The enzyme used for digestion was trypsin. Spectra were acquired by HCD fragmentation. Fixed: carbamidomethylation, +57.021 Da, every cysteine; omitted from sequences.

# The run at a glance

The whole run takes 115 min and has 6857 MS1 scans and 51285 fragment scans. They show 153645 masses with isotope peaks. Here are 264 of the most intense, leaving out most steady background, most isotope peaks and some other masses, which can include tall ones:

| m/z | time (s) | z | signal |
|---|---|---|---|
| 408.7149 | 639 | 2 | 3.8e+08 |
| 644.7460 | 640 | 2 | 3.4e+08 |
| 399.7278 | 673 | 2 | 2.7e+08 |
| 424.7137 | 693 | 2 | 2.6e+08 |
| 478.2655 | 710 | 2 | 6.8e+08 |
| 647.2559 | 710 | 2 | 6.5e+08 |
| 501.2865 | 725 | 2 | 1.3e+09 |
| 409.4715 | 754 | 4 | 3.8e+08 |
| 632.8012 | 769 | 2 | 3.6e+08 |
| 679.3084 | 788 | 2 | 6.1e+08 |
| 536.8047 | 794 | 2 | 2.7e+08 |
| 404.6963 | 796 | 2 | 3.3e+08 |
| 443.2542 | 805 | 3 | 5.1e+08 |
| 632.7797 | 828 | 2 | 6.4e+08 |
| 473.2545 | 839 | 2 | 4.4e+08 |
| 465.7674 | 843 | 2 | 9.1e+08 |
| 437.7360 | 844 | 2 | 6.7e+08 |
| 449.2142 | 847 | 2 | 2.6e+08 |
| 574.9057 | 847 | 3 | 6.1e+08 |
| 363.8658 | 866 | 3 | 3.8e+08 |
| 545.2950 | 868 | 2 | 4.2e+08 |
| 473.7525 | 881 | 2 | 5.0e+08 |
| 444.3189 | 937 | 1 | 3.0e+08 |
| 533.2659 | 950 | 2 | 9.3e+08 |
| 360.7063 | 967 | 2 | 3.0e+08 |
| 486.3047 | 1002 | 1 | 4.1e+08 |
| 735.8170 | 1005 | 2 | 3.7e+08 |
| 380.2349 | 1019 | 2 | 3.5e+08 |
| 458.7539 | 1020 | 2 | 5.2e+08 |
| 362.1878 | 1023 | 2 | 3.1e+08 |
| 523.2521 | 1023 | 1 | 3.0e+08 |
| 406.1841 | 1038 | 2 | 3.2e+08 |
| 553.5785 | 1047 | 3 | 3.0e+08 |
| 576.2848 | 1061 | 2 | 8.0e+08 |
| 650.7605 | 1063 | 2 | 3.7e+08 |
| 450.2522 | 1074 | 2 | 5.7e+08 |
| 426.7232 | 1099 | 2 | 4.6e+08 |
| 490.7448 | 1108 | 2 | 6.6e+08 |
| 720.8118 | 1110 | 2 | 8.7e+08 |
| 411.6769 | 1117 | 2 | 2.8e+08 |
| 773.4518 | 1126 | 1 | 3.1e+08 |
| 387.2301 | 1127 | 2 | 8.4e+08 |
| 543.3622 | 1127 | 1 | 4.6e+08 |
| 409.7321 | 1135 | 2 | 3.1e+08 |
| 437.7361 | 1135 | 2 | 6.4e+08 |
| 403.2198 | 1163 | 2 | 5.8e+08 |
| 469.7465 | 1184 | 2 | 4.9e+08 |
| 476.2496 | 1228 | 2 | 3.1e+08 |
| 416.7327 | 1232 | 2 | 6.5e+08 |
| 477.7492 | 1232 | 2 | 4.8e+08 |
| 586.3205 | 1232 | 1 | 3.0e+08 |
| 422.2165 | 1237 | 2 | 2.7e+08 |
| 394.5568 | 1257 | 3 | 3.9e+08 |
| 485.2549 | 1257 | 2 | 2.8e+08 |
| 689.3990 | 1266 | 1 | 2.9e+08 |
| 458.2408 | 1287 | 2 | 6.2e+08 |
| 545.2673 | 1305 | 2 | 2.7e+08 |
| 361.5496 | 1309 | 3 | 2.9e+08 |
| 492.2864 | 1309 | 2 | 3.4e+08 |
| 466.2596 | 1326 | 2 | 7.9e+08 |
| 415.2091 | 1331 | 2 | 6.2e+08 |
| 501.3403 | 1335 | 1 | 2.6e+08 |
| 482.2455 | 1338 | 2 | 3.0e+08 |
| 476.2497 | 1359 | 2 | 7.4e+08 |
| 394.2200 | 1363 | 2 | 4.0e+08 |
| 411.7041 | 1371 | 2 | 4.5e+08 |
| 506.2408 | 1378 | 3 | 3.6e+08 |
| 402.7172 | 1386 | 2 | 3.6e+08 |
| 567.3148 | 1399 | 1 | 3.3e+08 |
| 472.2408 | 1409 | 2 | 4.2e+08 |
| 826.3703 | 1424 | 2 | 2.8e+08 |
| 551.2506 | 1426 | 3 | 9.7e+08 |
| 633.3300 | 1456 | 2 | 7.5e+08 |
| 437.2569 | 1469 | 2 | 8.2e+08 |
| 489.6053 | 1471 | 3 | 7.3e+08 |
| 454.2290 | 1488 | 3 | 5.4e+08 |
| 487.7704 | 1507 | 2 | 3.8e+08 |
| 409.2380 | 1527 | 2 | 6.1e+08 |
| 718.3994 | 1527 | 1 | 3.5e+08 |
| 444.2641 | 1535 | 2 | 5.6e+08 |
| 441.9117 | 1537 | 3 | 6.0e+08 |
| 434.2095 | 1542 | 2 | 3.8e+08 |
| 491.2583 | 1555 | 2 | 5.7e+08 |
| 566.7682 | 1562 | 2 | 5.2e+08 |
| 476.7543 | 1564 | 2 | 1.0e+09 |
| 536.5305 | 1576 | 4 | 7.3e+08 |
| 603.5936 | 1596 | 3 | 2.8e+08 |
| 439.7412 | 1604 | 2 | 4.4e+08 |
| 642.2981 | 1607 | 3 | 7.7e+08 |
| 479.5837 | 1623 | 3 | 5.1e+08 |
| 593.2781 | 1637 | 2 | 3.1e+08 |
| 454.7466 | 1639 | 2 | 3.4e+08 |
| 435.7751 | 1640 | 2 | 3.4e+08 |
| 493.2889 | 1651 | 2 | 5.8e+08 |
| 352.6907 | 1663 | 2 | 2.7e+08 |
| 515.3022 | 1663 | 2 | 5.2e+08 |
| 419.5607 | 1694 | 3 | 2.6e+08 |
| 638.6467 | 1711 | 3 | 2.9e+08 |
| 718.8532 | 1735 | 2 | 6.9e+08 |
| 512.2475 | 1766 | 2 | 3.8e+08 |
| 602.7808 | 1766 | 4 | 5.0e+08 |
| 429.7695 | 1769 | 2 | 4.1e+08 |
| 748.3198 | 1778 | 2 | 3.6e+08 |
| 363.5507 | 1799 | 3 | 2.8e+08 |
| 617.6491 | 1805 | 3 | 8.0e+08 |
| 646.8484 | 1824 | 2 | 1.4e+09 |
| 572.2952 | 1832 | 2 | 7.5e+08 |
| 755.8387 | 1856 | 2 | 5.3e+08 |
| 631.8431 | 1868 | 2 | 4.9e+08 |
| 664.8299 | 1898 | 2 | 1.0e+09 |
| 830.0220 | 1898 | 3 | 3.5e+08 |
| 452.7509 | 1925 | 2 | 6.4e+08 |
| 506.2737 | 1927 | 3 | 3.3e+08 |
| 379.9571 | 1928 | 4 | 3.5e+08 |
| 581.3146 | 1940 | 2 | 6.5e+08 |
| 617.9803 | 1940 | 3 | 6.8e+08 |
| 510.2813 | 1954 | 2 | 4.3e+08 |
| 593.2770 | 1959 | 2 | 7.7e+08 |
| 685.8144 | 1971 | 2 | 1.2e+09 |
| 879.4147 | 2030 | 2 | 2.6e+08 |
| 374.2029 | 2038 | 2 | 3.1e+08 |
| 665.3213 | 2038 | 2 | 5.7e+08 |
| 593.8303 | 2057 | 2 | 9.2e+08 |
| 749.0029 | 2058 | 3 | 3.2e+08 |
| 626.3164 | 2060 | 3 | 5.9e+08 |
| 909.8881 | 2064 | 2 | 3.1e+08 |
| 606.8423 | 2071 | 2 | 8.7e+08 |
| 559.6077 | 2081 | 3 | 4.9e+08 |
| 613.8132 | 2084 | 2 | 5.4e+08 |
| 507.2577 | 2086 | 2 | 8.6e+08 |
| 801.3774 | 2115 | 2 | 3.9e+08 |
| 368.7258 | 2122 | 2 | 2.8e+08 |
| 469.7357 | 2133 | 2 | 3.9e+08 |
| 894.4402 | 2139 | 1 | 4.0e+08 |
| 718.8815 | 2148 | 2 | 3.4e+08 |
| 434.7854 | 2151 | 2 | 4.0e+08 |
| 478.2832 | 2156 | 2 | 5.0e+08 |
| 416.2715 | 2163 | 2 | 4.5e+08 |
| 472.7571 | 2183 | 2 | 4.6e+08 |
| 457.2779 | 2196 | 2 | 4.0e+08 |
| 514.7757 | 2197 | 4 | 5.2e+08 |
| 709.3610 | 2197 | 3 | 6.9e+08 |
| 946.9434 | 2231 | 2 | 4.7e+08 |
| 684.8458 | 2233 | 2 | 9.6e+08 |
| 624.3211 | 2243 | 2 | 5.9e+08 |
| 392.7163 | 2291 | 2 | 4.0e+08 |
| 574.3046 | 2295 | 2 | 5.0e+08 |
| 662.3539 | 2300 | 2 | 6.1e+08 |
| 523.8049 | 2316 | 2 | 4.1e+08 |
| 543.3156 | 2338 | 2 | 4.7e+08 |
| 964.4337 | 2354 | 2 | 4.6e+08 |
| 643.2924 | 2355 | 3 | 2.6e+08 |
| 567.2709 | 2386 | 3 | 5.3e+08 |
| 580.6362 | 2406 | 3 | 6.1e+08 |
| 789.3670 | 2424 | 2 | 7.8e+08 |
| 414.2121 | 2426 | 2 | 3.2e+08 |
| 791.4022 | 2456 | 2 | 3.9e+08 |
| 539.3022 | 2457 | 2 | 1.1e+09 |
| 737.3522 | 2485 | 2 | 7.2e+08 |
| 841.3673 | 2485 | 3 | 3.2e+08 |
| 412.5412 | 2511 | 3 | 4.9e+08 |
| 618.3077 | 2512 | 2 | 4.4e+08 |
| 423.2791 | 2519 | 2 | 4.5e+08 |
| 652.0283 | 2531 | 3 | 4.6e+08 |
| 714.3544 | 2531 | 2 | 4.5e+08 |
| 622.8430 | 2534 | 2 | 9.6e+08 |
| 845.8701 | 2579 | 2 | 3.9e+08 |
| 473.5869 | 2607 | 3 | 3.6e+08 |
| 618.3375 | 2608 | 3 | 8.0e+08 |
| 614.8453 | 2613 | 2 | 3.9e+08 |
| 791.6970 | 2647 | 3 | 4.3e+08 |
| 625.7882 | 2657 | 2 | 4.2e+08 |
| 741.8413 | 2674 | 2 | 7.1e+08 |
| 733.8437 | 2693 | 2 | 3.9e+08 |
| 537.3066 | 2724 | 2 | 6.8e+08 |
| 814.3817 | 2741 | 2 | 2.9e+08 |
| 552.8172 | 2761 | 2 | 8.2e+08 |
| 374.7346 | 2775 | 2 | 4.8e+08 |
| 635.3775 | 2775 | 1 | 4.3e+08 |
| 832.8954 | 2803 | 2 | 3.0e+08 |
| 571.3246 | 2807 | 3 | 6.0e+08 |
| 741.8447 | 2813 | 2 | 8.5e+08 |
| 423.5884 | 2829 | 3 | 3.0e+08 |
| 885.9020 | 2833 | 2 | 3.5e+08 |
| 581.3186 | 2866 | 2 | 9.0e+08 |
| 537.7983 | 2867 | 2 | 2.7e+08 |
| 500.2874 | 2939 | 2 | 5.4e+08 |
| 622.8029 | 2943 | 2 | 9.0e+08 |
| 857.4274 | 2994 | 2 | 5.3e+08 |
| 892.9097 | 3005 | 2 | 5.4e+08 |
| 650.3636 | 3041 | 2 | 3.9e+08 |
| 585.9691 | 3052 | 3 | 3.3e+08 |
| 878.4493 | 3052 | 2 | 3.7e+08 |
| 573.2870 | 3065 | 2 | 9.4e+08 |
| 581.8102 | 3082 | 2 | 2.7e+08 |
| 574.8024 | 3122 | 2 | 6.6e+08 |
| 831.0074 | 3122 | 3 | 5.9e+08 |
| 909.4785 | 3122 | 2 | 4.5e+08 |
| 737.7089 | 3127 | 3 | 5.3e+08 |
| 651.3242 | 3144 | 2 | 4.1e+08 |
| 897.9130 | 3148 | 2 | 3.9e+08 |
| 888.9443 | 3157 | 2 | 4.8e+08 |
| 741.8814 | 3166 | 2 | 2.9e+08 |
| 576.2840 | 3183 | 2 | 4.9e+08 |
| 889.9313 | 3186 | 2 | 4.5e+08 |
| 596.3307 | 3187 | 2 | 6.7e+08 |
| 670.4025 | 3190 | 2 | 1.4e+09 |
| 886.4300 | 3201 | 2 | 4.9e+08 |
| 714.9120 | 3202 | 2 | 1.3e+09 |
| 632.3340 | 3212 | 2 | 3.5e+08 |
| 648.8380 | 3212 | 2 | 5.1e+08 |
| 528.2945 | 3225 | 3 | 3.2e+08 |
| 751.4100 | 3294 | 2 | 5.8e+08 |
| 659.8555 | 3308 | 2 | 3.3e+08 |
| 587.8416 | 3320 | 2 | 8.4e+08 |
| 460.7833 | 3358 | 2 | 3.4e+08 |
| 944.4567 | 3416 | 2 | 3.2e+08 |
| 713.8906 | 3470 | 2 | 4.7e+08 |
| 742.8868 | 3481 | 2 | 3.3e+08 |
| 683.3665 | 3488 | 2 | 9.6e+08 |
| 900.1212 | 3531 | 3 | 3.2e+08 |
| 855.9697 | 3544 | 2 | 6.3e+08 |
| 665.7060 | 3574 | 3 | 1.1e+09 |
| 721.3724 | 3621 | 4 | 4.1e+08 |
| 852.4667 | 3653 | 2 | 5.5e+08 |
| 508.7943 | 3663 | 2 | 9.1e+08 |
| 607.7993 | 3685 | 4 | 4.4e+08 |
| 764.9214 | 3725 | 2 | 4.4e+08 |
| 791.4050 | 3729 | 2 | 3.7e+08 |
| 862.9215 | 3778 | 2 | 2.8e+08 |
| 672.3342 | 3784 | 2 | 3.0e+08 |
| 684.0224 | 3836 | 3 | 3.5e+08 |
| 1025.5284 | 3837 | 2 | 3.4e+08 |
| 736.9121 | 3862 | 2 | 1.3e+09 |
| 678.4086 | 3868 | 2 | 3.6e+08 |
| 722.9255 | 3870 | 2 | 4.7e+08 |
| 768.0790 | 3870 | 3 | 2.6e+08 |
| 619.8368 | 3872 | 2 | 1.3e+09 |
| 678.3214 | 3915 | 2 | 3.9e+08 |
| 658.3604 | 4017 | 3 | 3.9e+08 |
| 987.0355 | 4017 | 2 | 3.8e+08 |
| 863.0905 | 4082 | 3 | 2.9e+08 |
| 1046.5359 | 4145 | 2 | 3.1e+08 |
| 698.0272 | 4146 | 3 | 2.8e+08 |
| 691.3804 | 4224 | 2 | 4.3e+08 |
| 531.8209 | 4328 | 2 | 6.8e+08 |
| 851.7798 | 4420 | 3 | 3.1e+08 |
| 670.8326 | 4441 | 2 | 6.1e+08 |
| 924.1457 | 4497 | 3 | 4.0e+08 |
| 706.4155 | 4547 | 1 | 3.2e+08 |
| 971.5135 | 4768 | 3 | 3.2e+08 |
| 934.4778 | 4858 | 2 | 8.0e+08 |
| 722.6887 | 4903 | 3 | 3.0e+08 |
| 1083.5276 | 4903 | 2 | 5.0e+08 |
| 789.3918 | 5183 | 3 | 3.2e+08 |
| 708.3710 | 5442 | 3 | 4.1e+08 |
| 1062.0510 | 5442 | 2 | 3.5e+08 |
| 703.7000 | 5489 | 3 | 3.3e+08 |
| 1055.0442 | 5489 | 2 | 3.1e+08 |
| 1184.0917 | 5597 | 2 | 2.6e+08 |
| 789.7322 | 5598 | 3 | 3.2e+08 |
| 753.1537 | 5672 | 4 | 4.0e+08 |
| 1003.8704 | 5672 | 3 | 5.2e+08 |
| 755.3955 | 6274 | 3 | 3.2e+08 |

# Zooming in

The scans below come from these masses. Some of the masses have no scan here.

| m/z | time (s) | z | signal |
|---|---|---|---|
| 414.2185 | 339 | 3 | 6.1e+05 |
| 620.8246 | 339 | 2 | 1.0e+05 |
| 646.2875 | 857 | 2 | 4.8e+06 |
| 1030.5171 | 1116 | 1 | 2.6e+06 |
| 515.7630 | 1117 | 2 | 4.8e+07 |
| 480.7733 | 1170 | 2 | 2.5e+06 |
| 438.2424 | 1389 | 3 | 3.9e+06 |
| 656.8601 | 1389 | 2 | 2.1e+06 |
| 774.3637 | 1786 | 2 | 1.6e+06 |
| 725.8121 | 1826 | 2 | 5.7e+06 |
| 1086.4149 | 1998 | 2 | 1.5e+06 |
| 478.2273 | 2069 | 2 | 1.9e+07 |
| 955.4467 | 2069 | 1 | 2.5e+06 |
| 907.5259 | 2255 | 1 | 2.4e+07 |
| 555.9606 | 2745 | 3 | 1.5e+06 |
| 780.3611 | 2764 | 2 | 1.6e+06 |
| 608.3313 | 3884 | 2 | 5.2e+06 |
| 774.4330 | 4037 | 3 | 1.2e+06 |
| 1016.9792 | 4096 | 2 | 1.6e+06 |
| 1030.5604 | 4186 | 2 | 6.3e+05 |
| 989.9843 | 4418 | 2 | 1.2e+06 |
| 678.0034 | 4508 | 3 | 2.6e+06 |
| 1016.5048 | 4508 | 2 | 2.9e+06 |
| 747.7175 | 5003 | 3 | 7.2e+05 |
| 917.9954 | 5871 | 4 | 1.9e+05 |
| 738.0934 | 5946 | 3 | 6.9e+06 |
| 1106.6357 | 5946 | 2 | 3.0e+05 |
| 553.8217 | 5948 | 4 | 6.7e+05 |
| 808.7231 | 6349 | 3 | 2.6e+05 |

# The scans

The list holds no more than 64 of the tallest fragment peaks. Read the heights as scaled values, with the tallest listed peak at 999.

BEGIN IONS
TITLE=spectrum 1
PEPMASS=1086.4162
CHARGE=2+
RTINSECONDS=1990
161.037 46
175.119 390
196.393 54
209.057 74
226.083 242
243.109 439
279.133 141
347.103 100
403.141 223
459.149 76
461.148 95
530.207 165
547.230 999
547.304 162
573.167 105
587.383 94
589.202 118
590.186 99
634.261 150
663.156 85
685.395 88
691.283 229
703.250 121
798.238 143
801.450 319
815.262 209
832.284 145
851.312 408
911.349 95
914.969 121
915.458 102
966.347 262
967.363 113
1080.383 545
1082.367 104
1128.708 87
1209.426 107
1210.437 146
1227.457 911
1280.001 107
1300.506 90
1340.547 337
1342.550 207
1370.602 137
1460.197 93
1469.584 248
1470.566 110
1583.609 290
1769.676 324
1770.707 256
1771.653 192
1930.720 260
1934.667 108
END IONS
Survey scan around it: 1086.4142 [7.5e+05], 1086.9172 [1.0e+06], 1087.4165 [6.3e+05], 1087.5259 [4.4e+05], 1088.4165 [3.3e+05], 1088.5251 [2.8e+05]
Top hit: NQCGENEIFNDCGSPCDR - very strong
Peak labels: 175.119: y1 | 226.083: b2-NH3 | 243.109: b2 | 347.103: int CGE | 403.141: b3 | 461.148: int CGEN | 530.207: y4-NH3 | 547.230: y4 | 589.202: b5 | 634.261: y5 | 691.283: y6 | 703.250: b6 | 815.262: b7-NH3 | 832.284: b7 | 851.312: y7 | 966.347: y8 | 1080.383: y9 | 1209.426: y10-H2O | 1210.437: y10-NH3 | 1227.457: y10 | 1340.547: y11 | 1469.584: y12 | 1583.609: y13 | 1769.676: y15

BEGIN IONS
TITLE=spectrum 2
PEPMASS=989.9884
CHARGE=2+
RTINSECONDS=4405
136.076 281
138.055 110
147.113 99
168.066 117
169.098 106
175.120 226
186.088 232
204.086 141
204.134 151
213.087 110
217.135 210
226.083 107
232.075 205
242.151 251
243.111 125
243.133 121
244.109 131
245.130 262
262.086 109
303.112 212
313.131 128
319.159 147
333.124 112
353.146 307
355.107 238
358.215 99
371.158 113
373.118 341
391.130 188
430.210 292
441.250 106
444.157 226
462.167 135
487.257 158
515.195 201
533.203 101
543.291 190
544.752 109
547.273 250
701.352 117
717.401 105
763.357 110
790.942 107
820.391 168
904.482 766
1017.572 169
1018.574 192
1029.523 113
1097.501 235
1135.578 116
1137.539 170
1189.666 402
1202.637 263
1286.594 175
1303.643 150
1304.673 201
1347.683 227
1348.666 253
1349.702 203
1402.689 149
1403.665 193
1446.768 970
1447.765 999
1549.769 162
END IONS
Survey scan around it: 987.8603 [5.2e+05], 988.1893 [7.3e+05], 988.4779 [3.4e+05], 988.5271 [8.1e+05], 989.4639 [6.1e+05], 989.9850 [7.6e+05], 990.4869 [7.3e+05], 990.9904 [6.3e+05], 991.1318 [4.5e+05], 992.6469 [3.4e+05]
Top hit: ETCAAPFGQLPFLEVDGK - very strong
Peak labels: 147.113: y1 | 204.134: y2 | 213.087: b2-H2O | 303.112: int CAA | 319.159: y3 | 333.124: int TCA | 358.215: int LPF | 373.118: b3-H2O | 391.130: b3 | 430.210: int PFGQ | 444.157: b4-H2O | 462.167: b4 | 487.257: int PFLE | 515.195: b5-H2O | 533.203: b5 | 543.291: int PFGQL | 547.273: y5 | 701.352: int PFLEVD | 904.482: y8 | 1017.572: y9 | 1018.574: y9+i | 1202.637: y11 | 1349.702: y12 | 1446.768: y13 | 1447.765: y13+i

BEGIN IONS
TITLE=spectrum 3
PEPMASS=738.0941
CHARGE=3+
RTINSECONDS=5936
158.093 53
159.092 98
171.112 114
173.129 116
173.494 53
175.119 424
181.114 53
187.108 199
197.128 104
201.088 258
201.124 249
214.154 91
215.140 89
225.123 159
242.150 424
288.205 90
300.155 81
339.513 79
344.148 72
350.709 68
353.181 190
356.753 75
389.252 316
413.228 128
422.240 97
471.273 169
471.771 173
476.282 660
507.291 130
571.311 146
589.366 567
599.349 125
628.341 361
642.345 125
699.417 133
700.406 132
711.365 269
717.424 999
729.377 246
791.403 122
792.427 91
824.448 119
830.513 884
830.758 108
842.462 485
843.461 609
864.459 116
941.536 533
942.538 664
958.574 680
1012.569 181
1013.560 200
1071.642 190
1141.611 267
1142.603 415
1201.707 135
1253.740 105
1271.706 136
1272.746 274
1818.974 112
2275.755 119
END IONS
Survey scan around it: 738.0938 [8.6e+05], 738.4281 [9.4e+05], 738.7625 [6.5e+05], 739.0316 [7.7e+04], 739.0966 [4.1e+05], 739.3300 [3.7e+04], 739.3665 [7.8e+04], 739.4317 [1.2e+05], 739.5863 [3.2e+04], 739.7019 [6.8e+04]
Top hit: KVDDLASLVAELQLQLSTLR - very strong
Peak labels: 158.093: y1-NH3 | 171.112: int VA | 173.129: int SL-CO | 175.119: y1 | 197.128: int TL-H2O | 201.088: int AE | 201.124: int SL | 214.154: int LQ-CO | 215.140: int TL | 242.150: int LQ | 288.205: y2 | 300.155: int DLA | 344.148: int DDL | 350.709: y6-NH3^2 | 389.252: y3 | 413.228: b8-NH3^2 | 471.273: b9^2 | 471.771: b9^2+i | 476.282: y4 | 571.311: b5 | 589.366: y5 | 642.345: b6 | 699.417: y6-H2O | 700.406: y6-NH3 | 711.365: b7-H2O | 717.424: y6 | 729.377: b7 | 824.448: b8-H2O | 830.513: y7 | 842.462: b8 | 941.536: b9 | 958.574: y8 | 1012.569: b10 | 1071.642: y9 | 1141.611: b11 | 1253.740: y11-H2O

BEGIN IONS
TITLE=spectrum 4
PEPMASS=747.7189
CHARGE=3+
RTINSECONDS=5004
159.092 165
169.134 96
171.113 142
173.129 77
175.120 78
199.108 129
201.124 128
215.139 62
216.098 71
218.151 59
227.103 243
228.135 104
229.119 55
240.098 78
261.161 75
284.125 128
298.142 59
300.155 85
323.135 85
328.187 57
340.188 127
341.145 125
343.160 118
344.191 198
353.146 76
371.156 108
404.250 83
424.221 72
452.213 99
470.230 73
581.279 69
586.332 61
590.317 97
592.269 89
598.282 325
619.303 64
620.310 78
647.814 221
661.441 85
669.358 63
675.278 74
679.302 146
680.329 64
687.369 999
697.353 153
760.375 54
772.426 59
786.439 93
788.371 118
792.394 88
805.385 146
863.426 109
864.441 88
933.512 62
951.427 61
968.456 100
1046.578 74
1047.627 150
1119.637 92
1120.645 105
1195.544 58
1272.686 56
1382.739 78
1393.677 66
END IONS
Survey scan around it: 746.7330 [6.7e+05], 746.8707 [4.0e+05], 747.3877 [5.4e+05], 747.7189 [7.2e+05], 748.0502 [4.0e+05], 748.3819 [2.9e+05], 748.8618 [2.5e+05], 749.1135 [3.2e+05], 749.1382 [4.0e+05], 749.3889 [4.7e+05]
Top hit: WYLDNIYPELFVPGESVAK via the M+1 peak - very strong
Peak labels: 159.092: W immonium | 201.124: y2-NH3 | 218.151: y2 | 284.125: int PGE | 340.188: int PEL | 343.160: int LDN | 344.191: y7^2 | 371.156: int PGES | 404.250: y4 | 590.317: y6 | 669.358: y7-H2O | 675.278: b5-NH3 | 687.369: y7 | 786.439: y8 | 788.371: b6-NH3 | 805.385: b6 | 933.512: y9 | 951.427: b7-NH3 | 968.456: b7 | 1272.686: y12

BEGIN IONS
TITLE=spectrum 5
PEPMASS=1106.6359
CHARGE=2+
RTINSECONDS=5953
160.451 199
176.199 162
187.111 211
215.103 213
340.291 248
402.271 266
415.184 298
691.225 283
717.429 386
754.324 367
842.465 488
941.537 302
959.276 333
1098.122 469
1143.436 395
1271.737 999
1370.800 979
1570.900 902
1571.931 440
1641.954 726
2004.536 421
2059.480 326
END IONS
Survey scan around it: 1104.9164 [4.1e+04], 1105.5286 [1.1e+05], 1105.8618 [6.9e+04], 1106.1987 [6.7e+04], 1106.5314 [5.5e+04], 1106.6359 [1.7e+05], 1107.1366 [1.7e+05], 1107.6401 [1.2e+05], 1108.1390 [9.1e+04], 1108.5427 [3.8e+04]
Same neutral mass as scan 3, in a different charge state and at about the same time. The peaks in common include that scan's b8, b9 and y6.
Top hit: KVDDLASLVAELQLQLSTLR - strong
Peak labels: 215.103: int VD | 415.184: int DDLA | 717.429: y6 | 842.465: b8 | 941.537: b9 | 1098.122: precursor-NH3^2 | 1271.737: y11 | 1370.800: y12 | 1570.900: y14 | 1641.954: y15

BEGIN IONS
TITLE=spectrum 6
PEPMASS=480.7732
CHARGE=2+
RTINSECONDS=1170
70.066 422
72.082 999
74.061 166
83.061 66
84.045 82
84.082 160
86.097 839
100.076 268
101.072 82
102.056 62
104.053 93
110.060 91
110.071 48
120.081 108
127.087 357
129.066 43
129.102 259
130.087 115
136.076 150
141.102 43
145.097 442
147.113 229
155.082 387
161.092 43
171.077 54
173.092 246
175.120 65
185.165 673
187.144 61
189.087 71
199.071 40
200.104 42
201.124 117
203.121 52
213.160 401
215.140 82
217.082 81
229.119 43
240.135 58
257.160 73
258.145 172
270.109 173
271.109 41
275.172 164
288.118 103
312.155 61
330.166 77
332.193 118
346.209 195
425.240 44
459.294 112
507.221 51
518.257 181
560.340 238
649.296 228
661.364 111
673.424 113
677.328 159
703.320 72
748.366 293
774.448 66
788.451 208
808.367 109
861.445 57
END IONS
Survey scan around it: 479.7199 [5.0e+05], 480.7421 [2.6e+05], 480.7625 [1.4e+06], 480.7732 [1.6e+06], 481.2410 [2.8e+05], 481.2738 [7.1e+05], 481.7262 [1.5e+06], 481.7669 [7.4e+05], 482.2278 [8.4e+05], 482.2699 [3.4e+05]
Top hit: ATDLTLAQK - very strong
Peak labels: 74.061: T immonium | 84.045: Q-NH3 immonium | 84.082: K-NH3 immonium | 86.097: L/I immonium | 101.072: Q immonium | 129.102: y1-H2O | 130.087: y1-NH3 | 145.097: a2 | 147.113: y1 | 155.082: b2-H2O | 173.092: b2 | 257.160: y2-H2O | 258.145: y2-NH3 | 270.109: b3-H2O | 275.172: y2 | 288.118: b3 | 312.155: int TDL-H2O | 330.166: int TDL | 346.209: y3 | 459.294: y4 | 560.340: y5 | 673.424: y6 | 788.451: y7
Another precursor seems to contribute: VLVMGEGQK, charge 2, m/z 480.76; its peaks: 213.160: b2 | 332.193: y3 | 518.257: y5 | 649.296: y6 | 748.366: y7 | 861.445: y8

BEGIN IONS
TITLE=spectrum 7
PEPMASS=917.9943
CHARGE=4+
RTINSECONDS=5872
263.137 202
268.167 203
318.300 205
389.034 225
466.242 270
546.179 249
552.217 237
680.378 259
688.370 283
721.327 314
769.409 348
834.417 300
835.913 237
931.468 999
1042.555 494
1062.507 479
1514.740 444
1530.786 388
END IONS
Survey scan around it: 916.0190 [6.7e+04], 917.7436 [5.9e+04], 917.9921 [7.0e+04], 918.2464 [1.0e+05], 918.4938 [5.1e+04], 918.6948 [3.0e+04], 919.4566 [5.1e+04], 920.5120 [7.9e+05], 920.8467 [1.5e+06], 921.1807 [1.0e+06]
Top hit: no reliable match

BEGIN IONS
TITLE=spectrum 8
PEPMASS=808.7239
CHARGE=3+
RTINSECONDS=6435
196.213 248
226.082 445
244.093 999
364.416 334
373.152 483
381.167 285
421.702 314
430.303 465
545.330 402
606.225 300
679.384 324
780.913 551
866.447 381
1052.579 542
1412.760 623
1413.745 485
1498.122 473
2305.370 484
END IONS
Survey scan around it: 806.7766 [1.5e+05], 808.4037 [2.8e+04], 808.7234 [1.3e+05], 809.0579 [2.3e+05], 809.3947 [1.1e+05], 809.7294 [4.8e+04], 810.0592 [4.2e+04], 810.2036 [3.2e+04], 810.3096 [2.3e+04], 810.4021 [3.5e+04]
Top hit: ENFSDTGNFGFGVQEHIDLGIK - weak
Peak labels: 226.082: b2-H2O | 244.093: b2 | 373.152: b3-H2O | 430.303: y4 | 545.330: y5 | 1052.579: y9 | 1412.760: y13

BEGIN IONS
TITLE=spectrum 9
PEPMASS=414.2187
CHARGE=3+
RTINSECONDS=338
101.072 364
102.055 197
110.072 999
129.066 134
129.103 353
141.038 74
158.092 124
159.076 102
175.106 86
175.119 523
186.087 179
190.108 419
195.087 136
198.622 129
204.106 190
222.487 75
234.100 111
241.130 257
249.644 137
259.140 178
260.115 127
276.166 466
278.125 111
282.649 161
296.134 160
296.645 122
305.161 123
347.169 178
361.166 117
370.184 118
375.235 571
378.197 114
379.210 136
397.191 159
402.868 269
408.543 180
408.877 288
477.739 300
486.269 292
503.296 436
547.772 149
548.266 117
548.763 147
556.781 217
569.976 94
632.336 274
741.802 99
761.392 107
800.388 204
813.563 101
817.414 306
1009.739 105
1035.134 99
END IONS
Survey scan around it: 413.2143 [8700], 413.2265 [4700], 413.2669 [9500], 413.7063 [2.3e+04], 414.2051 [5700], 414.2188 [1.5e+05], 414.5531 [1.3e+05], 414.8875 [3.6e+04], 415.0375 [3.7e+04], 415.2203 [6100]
Top hit: KGTHGQEQVTR - very strong
Peak labels: 101.072: Q immonium | 102.055: E immonium | 110.072: H immonium | 158.092: y1-NH3 | 159.076: int GT | 175.119: y1 | 186.087: int GQ | 195.087: int HG | 204.106: b4-NH3^2 | 241.130: b5^2 | 259.140: y2-NH3 | 276.166: y2 | 278.125: int GTH-H2O | 296.134: int GTH | 296.645: b6-NH3^2 | 305.161: b6^2 | 361.166: b7-NH3^2 | 375.235: y3 | 408.543: precursor-NH3^3 | 477.739: y8^2 | 486.269: y4-NH3 | 503.296: y4 | 547.772: y10-H2O^2 | 548.266: y10-NH3^2 | 548.763: y10-NH3^2+i | 556.781: y10^2 | 632.336: y5 | 800.388: y7-NH3 | 817.414: y7

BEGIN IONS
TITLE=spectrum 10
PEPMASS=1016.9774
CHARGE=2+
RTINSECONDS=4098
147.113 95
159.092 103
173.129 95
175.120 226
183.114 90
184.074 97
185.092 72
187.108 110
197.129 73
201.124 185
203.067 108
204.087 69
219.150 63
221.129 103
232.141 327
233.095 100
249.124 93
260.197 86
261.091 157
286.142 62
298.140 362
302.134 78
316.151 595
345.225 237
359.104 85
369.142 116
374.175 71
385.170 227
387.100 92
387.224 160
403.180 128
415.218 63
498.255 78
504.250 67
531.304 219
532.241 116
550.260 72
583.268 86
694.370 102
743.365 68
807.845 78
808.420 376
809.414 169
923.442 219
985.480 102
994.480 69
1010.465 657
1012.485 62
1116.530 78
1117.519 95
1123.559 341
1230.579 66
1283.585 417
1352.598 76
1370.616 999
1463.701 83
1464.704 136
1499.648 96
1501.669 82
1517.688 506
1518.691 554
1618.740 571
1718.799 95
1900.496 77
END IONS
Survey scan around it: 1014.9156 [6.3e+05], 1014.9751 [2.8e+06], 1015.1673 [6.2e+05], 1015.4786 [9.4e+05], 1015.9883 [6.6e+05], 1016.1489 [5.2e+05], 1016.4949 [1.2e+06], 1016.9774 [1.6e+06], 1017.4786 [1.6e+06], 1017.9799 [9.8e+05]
Top hit: ISDVTFSCISDNYWLGR - very strong
Peak labels: 159.092: W immonium | 173.129: a2 | 175.120: y1 | 183.114: b2-H2O | 201.124: b2 | 203.067: int SD | 221.129: int TF-CO | 232.141: y2 | 249.124: int TF | 298.140: b3-H2O | 302.134: int SDV | 316.151: b3 | 345.225: y3 | 387.224: a4 | 403.180: int SDVT | 415.218: b4 | 498.255: b5-H2O | 531.304: y4 | 694.370: y5 | 808.420: y6 | 923.442: y7 | 1010.465: y8 | 1123.559: y9 | 1283.585: y10 | 1352.598: y11-H2O | 1370.616: y11 | 1517.688: y12 | 1518.691: y12+i | 1618.740: y13

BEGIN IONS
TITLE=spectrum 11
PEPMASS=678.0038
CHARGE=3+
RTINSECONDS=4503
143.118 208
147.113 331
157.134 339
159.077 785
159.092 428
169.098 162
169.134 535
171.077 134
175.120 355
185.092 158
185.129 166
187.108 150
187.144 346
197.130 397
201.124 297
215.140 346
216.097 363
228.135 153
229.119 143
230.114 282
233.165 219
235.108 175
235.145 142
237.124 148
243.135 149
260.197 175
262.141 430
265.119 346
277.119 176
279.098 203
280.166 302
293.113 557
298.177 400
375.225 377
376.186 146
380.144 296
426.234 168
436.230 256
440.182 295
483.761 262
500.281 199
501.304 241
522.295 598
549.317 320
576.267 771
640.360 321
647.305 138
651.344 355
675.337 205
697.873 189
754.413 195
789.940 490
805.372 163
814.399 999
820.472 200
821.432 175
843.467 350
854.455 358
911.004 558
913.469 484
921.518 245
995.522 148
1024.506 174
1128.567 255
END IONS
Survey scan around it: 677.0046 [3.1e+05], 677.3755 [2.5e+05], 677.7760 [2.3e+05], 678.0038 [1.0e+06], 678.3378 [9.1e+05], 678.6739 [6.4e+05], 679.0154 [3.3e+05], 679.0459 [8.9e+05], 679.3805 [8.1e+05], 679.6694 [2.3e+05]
Top hit: SAAPVTYDVSQVYEFLDK - very strong
Peak labels: 147.113: y1 | 159.077: b2 | 230.114: b3 | 262.141: y2 | 280.166: int PVT-H2O | 298.177: int PVT | 375.225: y3 | 376.186: int FLD | 380.144: int TYD | 426.234: b5 | 440.182: int YEF | 522.295: y4 | 576.267: int PVTYD | 675.337: int PVTYDV | 805.372: b8 | 814.399: y6 | 913.469: y7 | 1024.506: y8-NH3 | 1128.567: y9

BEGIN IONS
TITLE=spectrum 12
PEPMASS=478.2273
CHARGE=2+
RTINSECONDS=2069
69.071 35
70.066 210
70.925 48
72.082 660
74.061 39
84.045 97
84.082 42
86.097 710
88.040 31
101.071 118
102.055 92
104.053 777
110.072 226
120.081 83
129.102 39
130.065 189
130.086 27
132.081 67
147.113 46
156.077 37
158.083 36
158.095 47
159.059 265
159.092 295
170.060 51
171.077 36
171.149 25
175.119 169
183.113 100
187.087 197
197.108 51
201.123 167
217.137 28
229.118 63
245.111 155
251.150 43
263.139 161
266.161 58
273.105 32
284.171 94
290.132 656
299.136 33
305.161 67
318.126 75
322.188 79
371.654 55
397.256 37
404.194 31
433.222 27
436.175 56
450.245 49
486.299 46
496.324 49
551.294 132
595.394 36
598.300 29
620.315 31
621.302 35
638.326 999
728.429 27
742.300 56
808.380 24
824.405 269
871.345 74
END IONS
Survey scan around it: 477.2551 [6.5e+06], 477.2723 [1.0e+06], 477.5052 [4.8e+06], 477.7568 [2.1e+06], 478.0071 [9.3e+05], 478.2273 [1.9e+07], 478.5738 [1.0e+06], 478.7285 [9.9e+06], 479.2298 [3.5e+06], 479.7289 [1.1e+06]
Top hit: MWSTQFR - very strong
Peak labels: 74.061: T immonium | 84.045: Q-NH3 immonium | 101.071: Q immonium | 104.053: M immonium | 120.081: F immonium | 158.095: y1-NH3 | 159.092: W immonium | 175.119: y1 | 290.132: a2 | 305.161: y2-NH3 | 318.126: b2 | 322.188: y2 | 404.194: y6-NH3^2 | 433.222: y3-NH3 | 450.245: y3 | 551.294: y4 | 620.315: y5-H2O | 621.302: y5-NH3 | 638.326: y5 | 824.405: y6

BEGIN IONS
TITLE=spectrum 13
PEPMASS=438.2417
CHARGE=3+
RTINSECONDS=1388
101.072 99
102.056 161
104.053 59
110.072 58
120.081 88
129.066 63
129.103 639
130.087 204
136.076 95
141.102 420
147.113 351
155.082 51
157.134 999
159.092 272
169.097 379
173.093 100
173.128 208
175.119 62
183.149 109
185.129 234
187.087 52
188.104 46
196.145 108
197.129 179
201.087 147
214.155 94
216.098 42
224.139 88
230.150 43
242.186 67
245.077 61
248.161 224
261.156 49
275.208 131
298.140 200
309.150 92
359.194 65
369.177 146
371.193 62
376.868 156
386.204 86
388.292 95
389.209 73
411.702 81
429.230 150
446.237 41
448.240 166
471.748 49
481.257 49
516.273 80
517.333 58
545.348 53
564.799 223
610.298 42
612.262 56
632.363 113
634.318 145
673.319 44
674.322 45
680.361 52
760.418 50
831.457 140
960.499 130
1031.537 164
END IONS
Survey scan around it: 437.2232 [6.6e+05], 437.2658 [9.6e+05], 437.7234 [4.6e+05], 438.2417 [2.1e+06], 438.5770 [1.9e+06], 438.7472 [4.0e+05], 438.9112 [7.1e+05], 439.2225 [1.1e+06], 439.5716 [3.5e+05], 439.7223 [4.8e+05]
Top hit: ALPAEAQDELKK - very strong
Peak labels: 101.072: Q immonium | 102.056: E immonium | 129.103: y1-H2O | 130.087: y1-NH3 | 147.113: y1 | 157.134: a2 | 185.129: b2 | 275.208: y2 | 298.140: int PAE | 369.177: int PAEA | 376.868: y10^3 | 388.292: y3 | 471.748: y8-H2O^2 | 516.273: y9^2 | 517.333: y4 | 564.799: y10^2 | 612.262: int PAEAQD | 632.363: y5 | 760.418: y6 | 831.457: y7 | 960.499: y8 | 1031.537: y9

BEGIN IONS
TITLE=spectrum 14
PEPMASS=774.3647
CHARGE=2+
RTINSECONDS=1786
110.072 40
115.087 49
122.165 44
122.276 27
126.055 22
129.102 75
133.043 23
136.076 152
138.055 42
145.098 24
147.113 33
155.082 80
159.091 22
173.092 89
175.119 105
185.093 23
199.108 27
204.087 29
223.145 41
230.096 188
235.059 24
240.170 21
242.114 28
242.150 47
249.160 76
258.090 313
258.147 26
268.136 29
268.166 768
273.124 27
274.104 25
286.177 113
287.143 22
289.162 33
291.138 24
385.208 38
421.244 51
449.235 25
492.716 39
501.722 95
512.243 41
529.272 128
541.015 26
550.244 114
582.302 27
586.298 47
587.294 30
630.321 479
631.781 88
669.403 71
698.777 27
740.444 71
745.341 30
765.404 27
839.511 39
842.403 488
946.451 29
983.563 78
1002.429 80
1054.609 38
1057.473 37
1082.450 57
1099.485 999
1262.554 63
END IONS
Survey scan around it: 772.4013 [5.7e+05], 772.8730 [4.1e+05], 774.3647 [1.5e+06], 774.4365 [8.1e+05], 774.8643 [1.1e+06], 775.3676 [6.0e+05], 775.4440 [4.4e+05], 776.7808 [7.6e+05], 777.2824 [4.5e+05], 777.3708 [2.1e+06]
Top hit: ATLYPCPDTPQER - very strong
Peak labels: 133.043: C(cam) immonium | 136.076: Y immonium | 145.098: a2 | 155.082: b2-H2O | 173.092: b2 | 175.119: y1 | 199.108: int TP | 230.096: int PC-CO | 258.090: int PC | 268.166: b3-H2O | 286.177: b3 | 421.244: a4 | 449.235: b4 | 492.716: y8-H2O^2 | 501.722: y8^2 | 512.243: y4-NH3 | 529.272: y4 | 550.244: y9^2 | 630.321: y5 | 631.781: y10^2 | 745.341: y6 | 842.403: y7 | 1002.429: y8 | 1082.450: y9-NH3 | 1099.485: y9 | 1262.554: y10

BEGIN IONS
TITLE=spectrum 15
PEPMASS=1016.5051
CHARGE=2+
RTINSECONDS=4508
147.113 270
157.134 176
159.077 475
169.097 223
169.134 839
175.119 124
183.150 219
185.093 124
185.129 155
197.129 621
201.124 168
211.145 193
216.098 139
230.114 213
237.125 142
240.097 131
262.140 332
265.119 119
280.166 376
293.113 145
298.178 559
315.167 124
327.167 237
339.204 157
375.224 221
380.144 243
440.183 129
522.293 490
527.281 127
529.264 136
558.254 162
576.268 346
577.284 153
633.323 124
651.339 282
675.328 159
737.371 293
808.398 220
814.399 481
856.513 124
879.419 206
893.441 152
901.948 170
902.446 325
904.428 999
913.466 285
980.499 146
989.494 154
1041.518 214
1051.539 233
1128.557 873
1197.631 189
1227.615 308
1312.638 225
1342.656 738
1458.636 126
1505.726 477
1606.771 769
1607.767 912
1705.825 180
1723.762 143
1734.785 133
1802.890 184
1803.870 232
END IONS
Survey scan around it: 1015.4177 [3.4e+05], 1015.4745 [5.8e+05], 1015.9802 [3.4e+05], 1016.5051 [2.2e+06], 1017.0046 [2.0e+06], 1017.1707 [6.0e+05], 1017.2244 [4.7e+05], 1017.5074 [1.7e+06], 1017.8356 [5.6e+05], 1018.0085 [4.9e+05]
Same neutral mass as scan 11, at another charge and at about the same time. Recurring here: that scan's b3, y1, y2, y3, y4, y6, y7 and y9.
Top hit: SAAPVTYDVSQVYEFLDK - very strong
Peak labels: 147.113: y1 | 159.077: b2 | 169.097: int AP | 169.134: int PV-CO | 197.129: int PV | 201.124: int VT | 216.098: int SQ | 230.114: b3 | 237.125: int TY-CO | 262.140: y2 | 265.119: int TY | 280.166: int PVT-H2O | 293.113: int YE | 298.178: int PVT | 315.167: int VSQ | 327.167: b4 | 339.204: int AAPV | 375.224: y3 | 380.144: int TYD | 440.183: int YEF | 522.293: y4 | 527.281: b6 | 576.268: int PVTYD | 633.323: y5-H2O | 651.339: y5 | 814.399: y6 | 893.441: y15-NH3^2 | 901.948: y15^2 | 902.446: y15^2+i | 913.466: y7 | 1041.518: y8 | 1128.557: y9 | 1227.615: y10 | 1342.656: y11 | 1505.726: y12 | 1606.771: y13 | 1607.767: y13+i | 1705.825: y14 | 1802.890: y15

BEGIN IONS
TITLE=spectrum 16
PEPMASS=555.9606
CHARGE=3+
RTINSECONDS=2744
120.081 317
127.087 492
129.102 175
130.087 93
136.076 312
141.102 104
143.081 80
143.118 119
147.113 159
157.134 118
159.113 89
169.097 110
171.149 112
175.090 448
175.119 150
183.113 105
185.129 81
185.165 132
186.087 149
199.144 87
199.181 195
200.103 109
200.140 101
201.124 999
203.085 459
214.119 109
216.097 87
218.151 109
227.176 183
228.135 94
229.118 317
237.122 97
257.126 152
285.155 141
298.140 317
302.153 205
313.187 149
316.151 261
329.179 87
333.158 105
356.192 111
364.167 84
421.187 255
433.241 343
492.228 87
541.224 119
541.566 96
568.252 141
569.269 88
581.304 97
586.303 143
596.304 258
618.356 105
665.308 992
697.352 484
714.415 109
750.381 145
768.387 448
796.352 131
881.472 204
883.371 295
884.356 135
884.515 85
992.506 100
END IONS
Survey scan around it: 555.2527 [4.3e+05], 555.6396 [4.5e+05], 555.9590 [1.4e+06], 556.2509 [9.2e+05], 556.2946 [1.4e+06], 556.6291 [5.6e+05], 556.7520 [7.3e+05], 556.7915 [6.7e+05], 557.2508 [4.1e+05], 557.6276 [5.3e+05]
Top hit: AMVVNAAQLATYSQAK - very strong
Peak labels: 129.102: y1-H2O | 130.087: y1-NH3 | 136.076: Y immonium | 147.113: y1 | 175.090: a2 | 200.140: y2-H2O | 201.124: y2-NH3 | 203.085: b2 | 218.151: y2 | 257.126: int NAA | 285.155: int VNA | 302.153: b3 | 313.187: int VVN | 329.179: y3-NH3 | 356.192: int VNAA | 433.241: y4 | 586.303: b6 | 596.304: y5 | 697.352: y6 | 750.381: y7-H2O | 768.387: y7 | 881.472: y8 | 992.506: y9-NH3

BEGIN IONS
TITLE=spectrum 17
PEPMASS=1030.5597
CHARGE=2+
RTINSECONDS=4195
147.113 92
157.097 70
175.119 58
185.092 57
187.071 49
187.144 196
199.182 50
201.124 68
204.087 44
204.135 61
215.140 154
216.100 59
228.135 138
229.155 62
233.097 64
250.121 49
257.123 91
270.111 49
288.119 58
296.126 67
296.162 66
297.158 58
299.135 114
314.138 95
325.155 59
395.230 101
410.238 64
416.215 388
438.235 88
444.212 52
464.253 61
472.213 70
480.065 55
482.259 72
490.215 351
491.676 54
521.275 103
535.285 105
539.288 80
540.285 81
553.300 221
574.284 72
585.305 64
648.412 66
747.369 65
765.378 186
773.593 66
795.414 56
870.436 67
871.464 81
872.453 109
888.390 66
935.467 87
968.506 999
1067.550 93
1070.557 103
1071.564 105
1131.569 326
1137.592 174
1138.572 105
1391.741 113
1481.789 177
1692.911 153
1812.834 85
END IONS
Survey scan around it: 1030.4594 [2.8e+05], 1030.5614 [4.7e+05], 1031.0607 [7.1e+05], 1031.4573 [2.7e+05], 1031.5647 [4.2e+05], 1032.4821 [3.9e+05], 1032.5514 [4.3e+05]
Top hit: TILNGGIFLYPPTVSAPN[Deamidated]GK - strong
Peak labels: 147.113: y1 | 187.144: a2 | 204.135: y2 | 215.140: b2 | 228.135: int GGI | 270.111: int PN[Deamidated]G | 296.162: int PPT | 395.230: int PPTV | 416.215: y4 | 482.259: b5-NH3 | 521.275: int FLYP | 539.288: b6-NH3 | 553.300: int PPTVSA | 574.284: y6 | 871.464: y9 | 968.506: y10 | 1131.569: y11

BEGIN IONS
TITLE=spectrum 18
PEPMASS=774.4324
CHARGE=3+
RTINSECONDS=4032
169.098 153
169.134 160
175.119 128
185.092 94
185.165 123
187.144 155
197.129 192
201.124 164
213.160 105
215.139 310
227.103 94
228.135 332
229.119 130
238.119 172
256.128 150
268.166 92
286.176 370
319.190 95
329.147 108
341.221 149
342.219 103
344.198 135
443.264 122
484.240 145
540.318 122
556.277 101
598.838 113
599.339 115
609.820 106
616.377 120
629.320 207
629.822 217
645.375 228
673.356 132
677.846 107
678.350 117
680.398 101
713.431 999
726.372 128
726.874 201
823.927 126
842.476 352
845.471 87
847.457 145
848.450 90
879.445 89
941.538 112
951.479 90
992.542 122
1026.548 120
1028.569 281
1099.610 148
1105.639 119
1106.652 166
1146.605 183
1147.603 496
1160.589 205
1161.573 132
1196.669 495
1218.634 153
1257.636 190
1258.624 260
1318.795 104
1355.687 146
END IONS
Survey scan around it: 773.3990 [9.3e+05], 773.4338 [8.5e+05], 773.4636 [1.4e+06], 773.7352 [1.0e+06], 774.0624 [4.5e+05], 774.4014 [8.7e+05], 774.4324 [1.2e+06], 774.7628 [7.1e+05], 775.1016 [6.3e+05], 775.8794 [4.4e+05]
Top hit: LATLVEAVNDVPASVEPSAVALR - strong
Peak labels: 175.119: y1 | 238.119: int PAS-H2O | 256.128: int PAS | 268.166: b3-H2O | 286.176: b3 | 329.147: int VND | 342.219: y3-NH3 | 484.240: int PASVE | 598.838: y12^2 | 599.339: y12^2+i | 616.377: y6 | 680.398: b7-H2O | 713.431: y7 | 842.476: y8 | 941.538: y9 | 1026.548: b10 | 1028.569: y10 | 1099.610: y11 | 1196.669: y12

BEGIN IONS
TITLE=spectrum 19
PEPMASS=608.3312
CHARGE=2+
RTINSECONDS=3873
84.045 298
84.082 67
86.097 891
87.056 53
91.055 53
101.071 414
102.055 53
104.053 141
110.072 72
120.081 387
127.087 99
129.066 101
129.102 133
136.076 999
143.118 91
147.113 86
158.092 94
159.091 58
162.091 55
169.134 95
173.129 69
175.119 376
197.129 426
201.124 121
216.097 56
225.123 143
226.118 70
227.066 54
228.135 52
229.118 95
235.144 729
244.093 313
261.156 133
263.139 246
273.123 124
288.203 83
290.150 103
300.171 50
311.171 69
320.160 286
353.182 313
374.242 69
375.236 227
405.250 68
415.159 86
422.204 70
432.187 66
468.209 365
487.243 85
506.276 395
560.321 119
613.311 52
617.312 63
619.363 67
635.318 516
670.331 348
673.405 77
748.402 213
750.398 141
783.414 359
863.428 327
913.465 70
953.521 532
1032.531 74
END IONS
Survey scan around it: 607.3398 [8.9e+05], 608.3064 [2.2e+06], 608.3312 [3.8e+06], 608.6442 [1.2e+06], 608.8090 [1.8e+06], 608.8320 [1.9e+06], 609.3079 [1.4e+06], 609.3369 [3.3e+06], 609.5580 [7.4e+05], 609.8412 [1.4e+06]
Top hit: YVGILGYFQR - very strong
Peak labels: 84.045: Q-NH3 immonium | 86.097: L/I immonium | 101.071: Q immonium | 120.081: F immonium | 136.076: Y immonium | 158.092: y1-NH3 | 175.119: y1 | 235.144: a2 | 263.139: b2 | 320.160: b3 | 613.311: y4 | 670.331: y5 | 748.402: b7-H2O | 783.414: y6 | 953.521: y8

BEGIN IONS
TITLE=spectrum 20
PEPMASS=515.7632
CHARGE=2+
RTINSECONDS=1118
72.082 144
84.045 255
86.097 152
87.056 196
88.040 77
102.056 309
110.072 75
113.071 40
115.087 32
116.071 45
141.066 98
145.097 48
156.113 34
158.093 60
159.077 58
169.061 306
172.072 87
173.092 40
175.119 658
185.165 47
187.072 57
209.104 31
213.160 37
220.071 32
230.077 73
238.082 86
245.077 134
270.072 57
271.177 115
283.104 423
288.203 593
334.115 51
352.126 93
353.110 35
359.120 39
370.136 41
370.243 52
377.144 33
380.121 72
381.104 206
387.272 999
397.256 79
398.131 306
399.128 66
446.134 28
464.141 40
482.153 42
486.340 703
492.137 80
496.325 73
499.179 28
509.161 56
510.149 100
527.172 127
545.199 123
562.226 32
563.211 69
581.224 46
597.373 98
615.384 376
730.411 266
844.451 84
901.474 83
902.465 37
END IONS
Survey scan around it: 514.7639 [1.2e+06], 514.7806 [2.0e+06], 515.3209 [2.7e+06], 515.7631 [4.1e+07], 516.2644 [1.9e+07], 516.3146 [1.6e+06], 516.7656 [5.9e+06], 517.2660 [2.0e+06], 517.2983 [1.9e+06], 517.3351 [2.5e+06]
Top hit: EGNDEVVIR - very strong
Peak labels: 72.082: V immonium | 84.045: E-H2O immonium | 86.097: L/I immonium | 87.056: N immonium | 88.040: D immonium | 102.056: a1 | 158.093: y1-NH3 | 159.077: a2 | 169.061: b2-H2O | 172.072: int GN | 175.119: y1 | 185.165: int VI-CO | 187.072: b2 | 213.160: int VI | 230.077: int ND | 245.077: int DE | 271.177: y2-NH3 | 283.104: b3-H2O | 288.203: y2 | 359.120: int NDE | 370.243: y3-NH3 | 387.272: y3 | 398.131: b4-H2O | 486.340: y4 | 527.172: b5-H2O | 597.373: y5-H2O | 615.384: y5 | 730.411: y6 | 844.451: y7 | 901.474: y8

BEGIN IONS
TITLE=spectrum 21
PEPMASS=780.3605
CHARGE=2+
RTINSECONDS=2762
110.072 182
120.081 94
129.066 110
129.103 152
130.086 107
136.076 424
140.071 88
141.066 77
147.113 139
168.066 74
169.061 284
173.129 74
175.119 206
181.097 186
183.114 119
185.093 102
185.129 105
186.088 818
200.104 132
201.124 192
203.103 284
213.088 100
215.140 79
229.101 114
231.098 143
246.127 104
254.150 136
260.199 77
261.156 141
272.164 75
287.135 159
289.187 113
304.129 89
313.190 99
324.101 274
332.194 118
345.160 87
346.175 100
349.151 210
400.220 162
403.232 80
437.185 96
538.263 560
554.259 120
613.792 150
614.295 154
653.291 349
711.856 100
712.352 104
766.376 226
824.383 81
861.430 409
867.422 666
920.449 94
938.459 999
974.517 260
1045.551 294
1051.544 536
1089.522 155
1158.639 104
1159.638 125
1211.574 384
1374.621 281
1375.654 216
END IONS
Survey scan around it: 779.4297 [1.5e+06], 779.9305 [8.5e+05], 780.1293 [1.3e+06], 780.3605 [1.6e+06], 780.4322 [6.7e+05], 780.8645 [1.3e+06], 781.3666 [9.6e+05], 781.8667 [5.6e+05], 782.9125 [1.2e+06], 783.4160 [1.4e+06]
Top hit: GQYCLATIDAYER - very strong
Peak labels: 136.076: Y immonium | 169.061: b2-NH3 | 175.119: y1 | 185.129: int LA | 186.088: b2 | 215.140: int TI | 287.135: y2-NH3 | 324.101: int YC | 345.160: int CLA | 349.151: b3 | 437.185: int YCL | 538.263: y4 | 653.291: y5 | 766.376: y6 | 867.422: y7 | 920.449: y8-H2O | 938.459: y8 | 1051.544: y9 | 1211.574: y10
Another precursor seems to contribute: LSAQLALGENSDVIK, charge 2, m/z 779.43; its peaks: 147.113: y1 | 201.124: b2 | 260.199: y2 | 400.220: b4 | 861.430: y8 | 974.517: y9 | 1045.551: y10 | 1158.639: y11

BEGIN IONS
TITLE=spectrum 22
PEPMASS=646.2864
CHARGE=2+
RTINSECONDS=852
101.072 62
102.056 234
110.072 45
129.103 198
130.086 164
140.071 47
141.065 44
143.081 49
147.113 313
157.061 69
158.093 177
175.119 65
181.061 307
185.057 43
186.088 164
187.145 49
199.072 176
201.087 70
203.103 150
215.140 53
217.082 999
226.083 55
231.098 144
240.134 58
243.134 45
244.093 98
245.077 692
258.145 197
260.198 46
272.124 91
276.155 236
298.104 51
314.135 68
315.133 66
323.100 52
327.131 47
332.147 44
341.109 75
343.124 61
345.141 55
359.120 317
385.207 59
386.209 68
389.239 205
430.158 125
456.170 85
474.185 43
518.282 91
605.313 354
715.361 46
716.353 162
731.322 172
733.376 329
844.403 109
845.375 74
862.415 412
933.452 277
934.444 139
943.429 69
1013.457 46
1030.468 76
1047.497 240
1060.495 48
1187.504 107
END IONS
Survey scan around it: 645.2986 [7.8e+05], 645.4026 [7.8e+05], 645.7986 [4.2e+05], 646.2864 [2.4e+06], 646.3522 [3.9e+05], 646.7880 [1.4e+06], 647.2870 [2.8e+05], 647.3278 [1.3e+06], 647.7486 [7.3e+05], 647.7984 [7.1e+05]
Top hit: DENAEQSEIEK - very strong
Peak labels: 101.072: Q immonium | 102.056: E immonium | 129.103: y1-H2O | 130.086: y1-NH3 | 147.113: y1 | 158.093: int NA-CO | 186.088: int NA | 201.087: int AE | 215.140: int EI-CO | 217.082: a2 | 226.083: int EN-H2O | 243.134: int EI | 244.093: int EN | 245.077: b2 | 258.145: y2-H2O | 276.155: y2 | 315.133: int ENA | 327.131: int EQS-H2O | 341.109: b3-H2O | 345.141: int EQS | 359.120: b3 | 389.239: y3 | 430.158: b4 | 474.185: int EQSE | 518.282: y4 | 605.313: y5 | 715.361: y6-H2O | 716.353: y6-NH3 | 733.376: y6 | 844.403: y7-H2O | 862.415: y7 | 933.452: y8 | 1030.468: y9-NH3 | 1047.497: y9

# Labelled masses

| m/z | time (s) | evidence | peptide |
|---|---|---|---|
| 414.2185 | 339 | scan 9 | KGTHGQEQVTR |
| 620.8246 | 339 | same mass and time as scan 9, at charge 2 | KGTHGQEQVTR |
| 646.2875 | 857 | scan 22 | DENAEQSEIEK |
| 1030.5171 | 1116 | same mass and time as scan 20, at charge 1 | EGNDEVVIR |
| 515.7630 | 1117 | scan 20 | EGNDEVVIR |
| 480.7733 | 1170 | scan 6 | ATDLTLAQK |
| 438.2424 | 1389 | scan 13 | ALPAEAQDELKK |
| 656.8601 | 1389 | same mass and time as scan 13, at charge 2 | ALPAEAQDELKK |
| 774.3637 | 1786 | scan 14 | ATLYPCPDTPQER |
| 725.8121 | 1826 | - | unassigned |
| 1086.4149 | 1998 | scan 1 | NQCGENEIFNDCGSPCDR |
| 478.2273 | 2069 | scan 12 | MWSTQFR |
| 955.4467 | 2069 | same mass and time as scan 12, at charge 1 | MWSTQFR |
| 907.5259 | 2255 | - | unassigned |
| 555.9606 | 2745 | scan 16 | AMVVNAAQLATYSQAK |
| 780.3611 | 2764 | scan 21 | GQYCLATIDAYER |
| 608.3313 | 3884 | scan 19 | YVGILGYFQR |
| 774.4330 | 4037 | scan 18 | LATLVEAVNDVPASVEPSAVALR |
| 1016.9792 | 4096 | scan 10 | ISDVTFSCISDNYWLGR |
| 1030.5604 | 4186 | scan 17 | TILNGGIFLYPPTVSAPN[Deamidated]GK |
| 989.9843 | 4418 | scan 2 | ETCAAPFGQLPFLEVDGK |
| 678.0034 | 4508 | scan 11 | SAAPVTYDVSQVYEFLDK |
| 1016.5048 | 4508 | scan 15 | SAAPVTYDVSQVYEFLDK |
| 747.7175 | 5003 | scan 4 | WYLDNIYPELFVPGESVAK via the M+1 peak |
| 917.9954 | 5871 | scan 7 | unassigned |
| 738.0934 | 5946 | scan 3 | KVDDLASLVAELQLQLSTLR |
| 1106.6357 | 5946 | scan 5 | KVDDLASLVAELQLQLSTLR |
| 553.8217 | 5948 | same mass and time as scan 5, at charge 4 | KVDDLASLVAELQLQLSTLR |
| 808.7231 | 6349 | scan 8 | ENFSDTGNFGFGVQEHIDLGIK (uncertain) |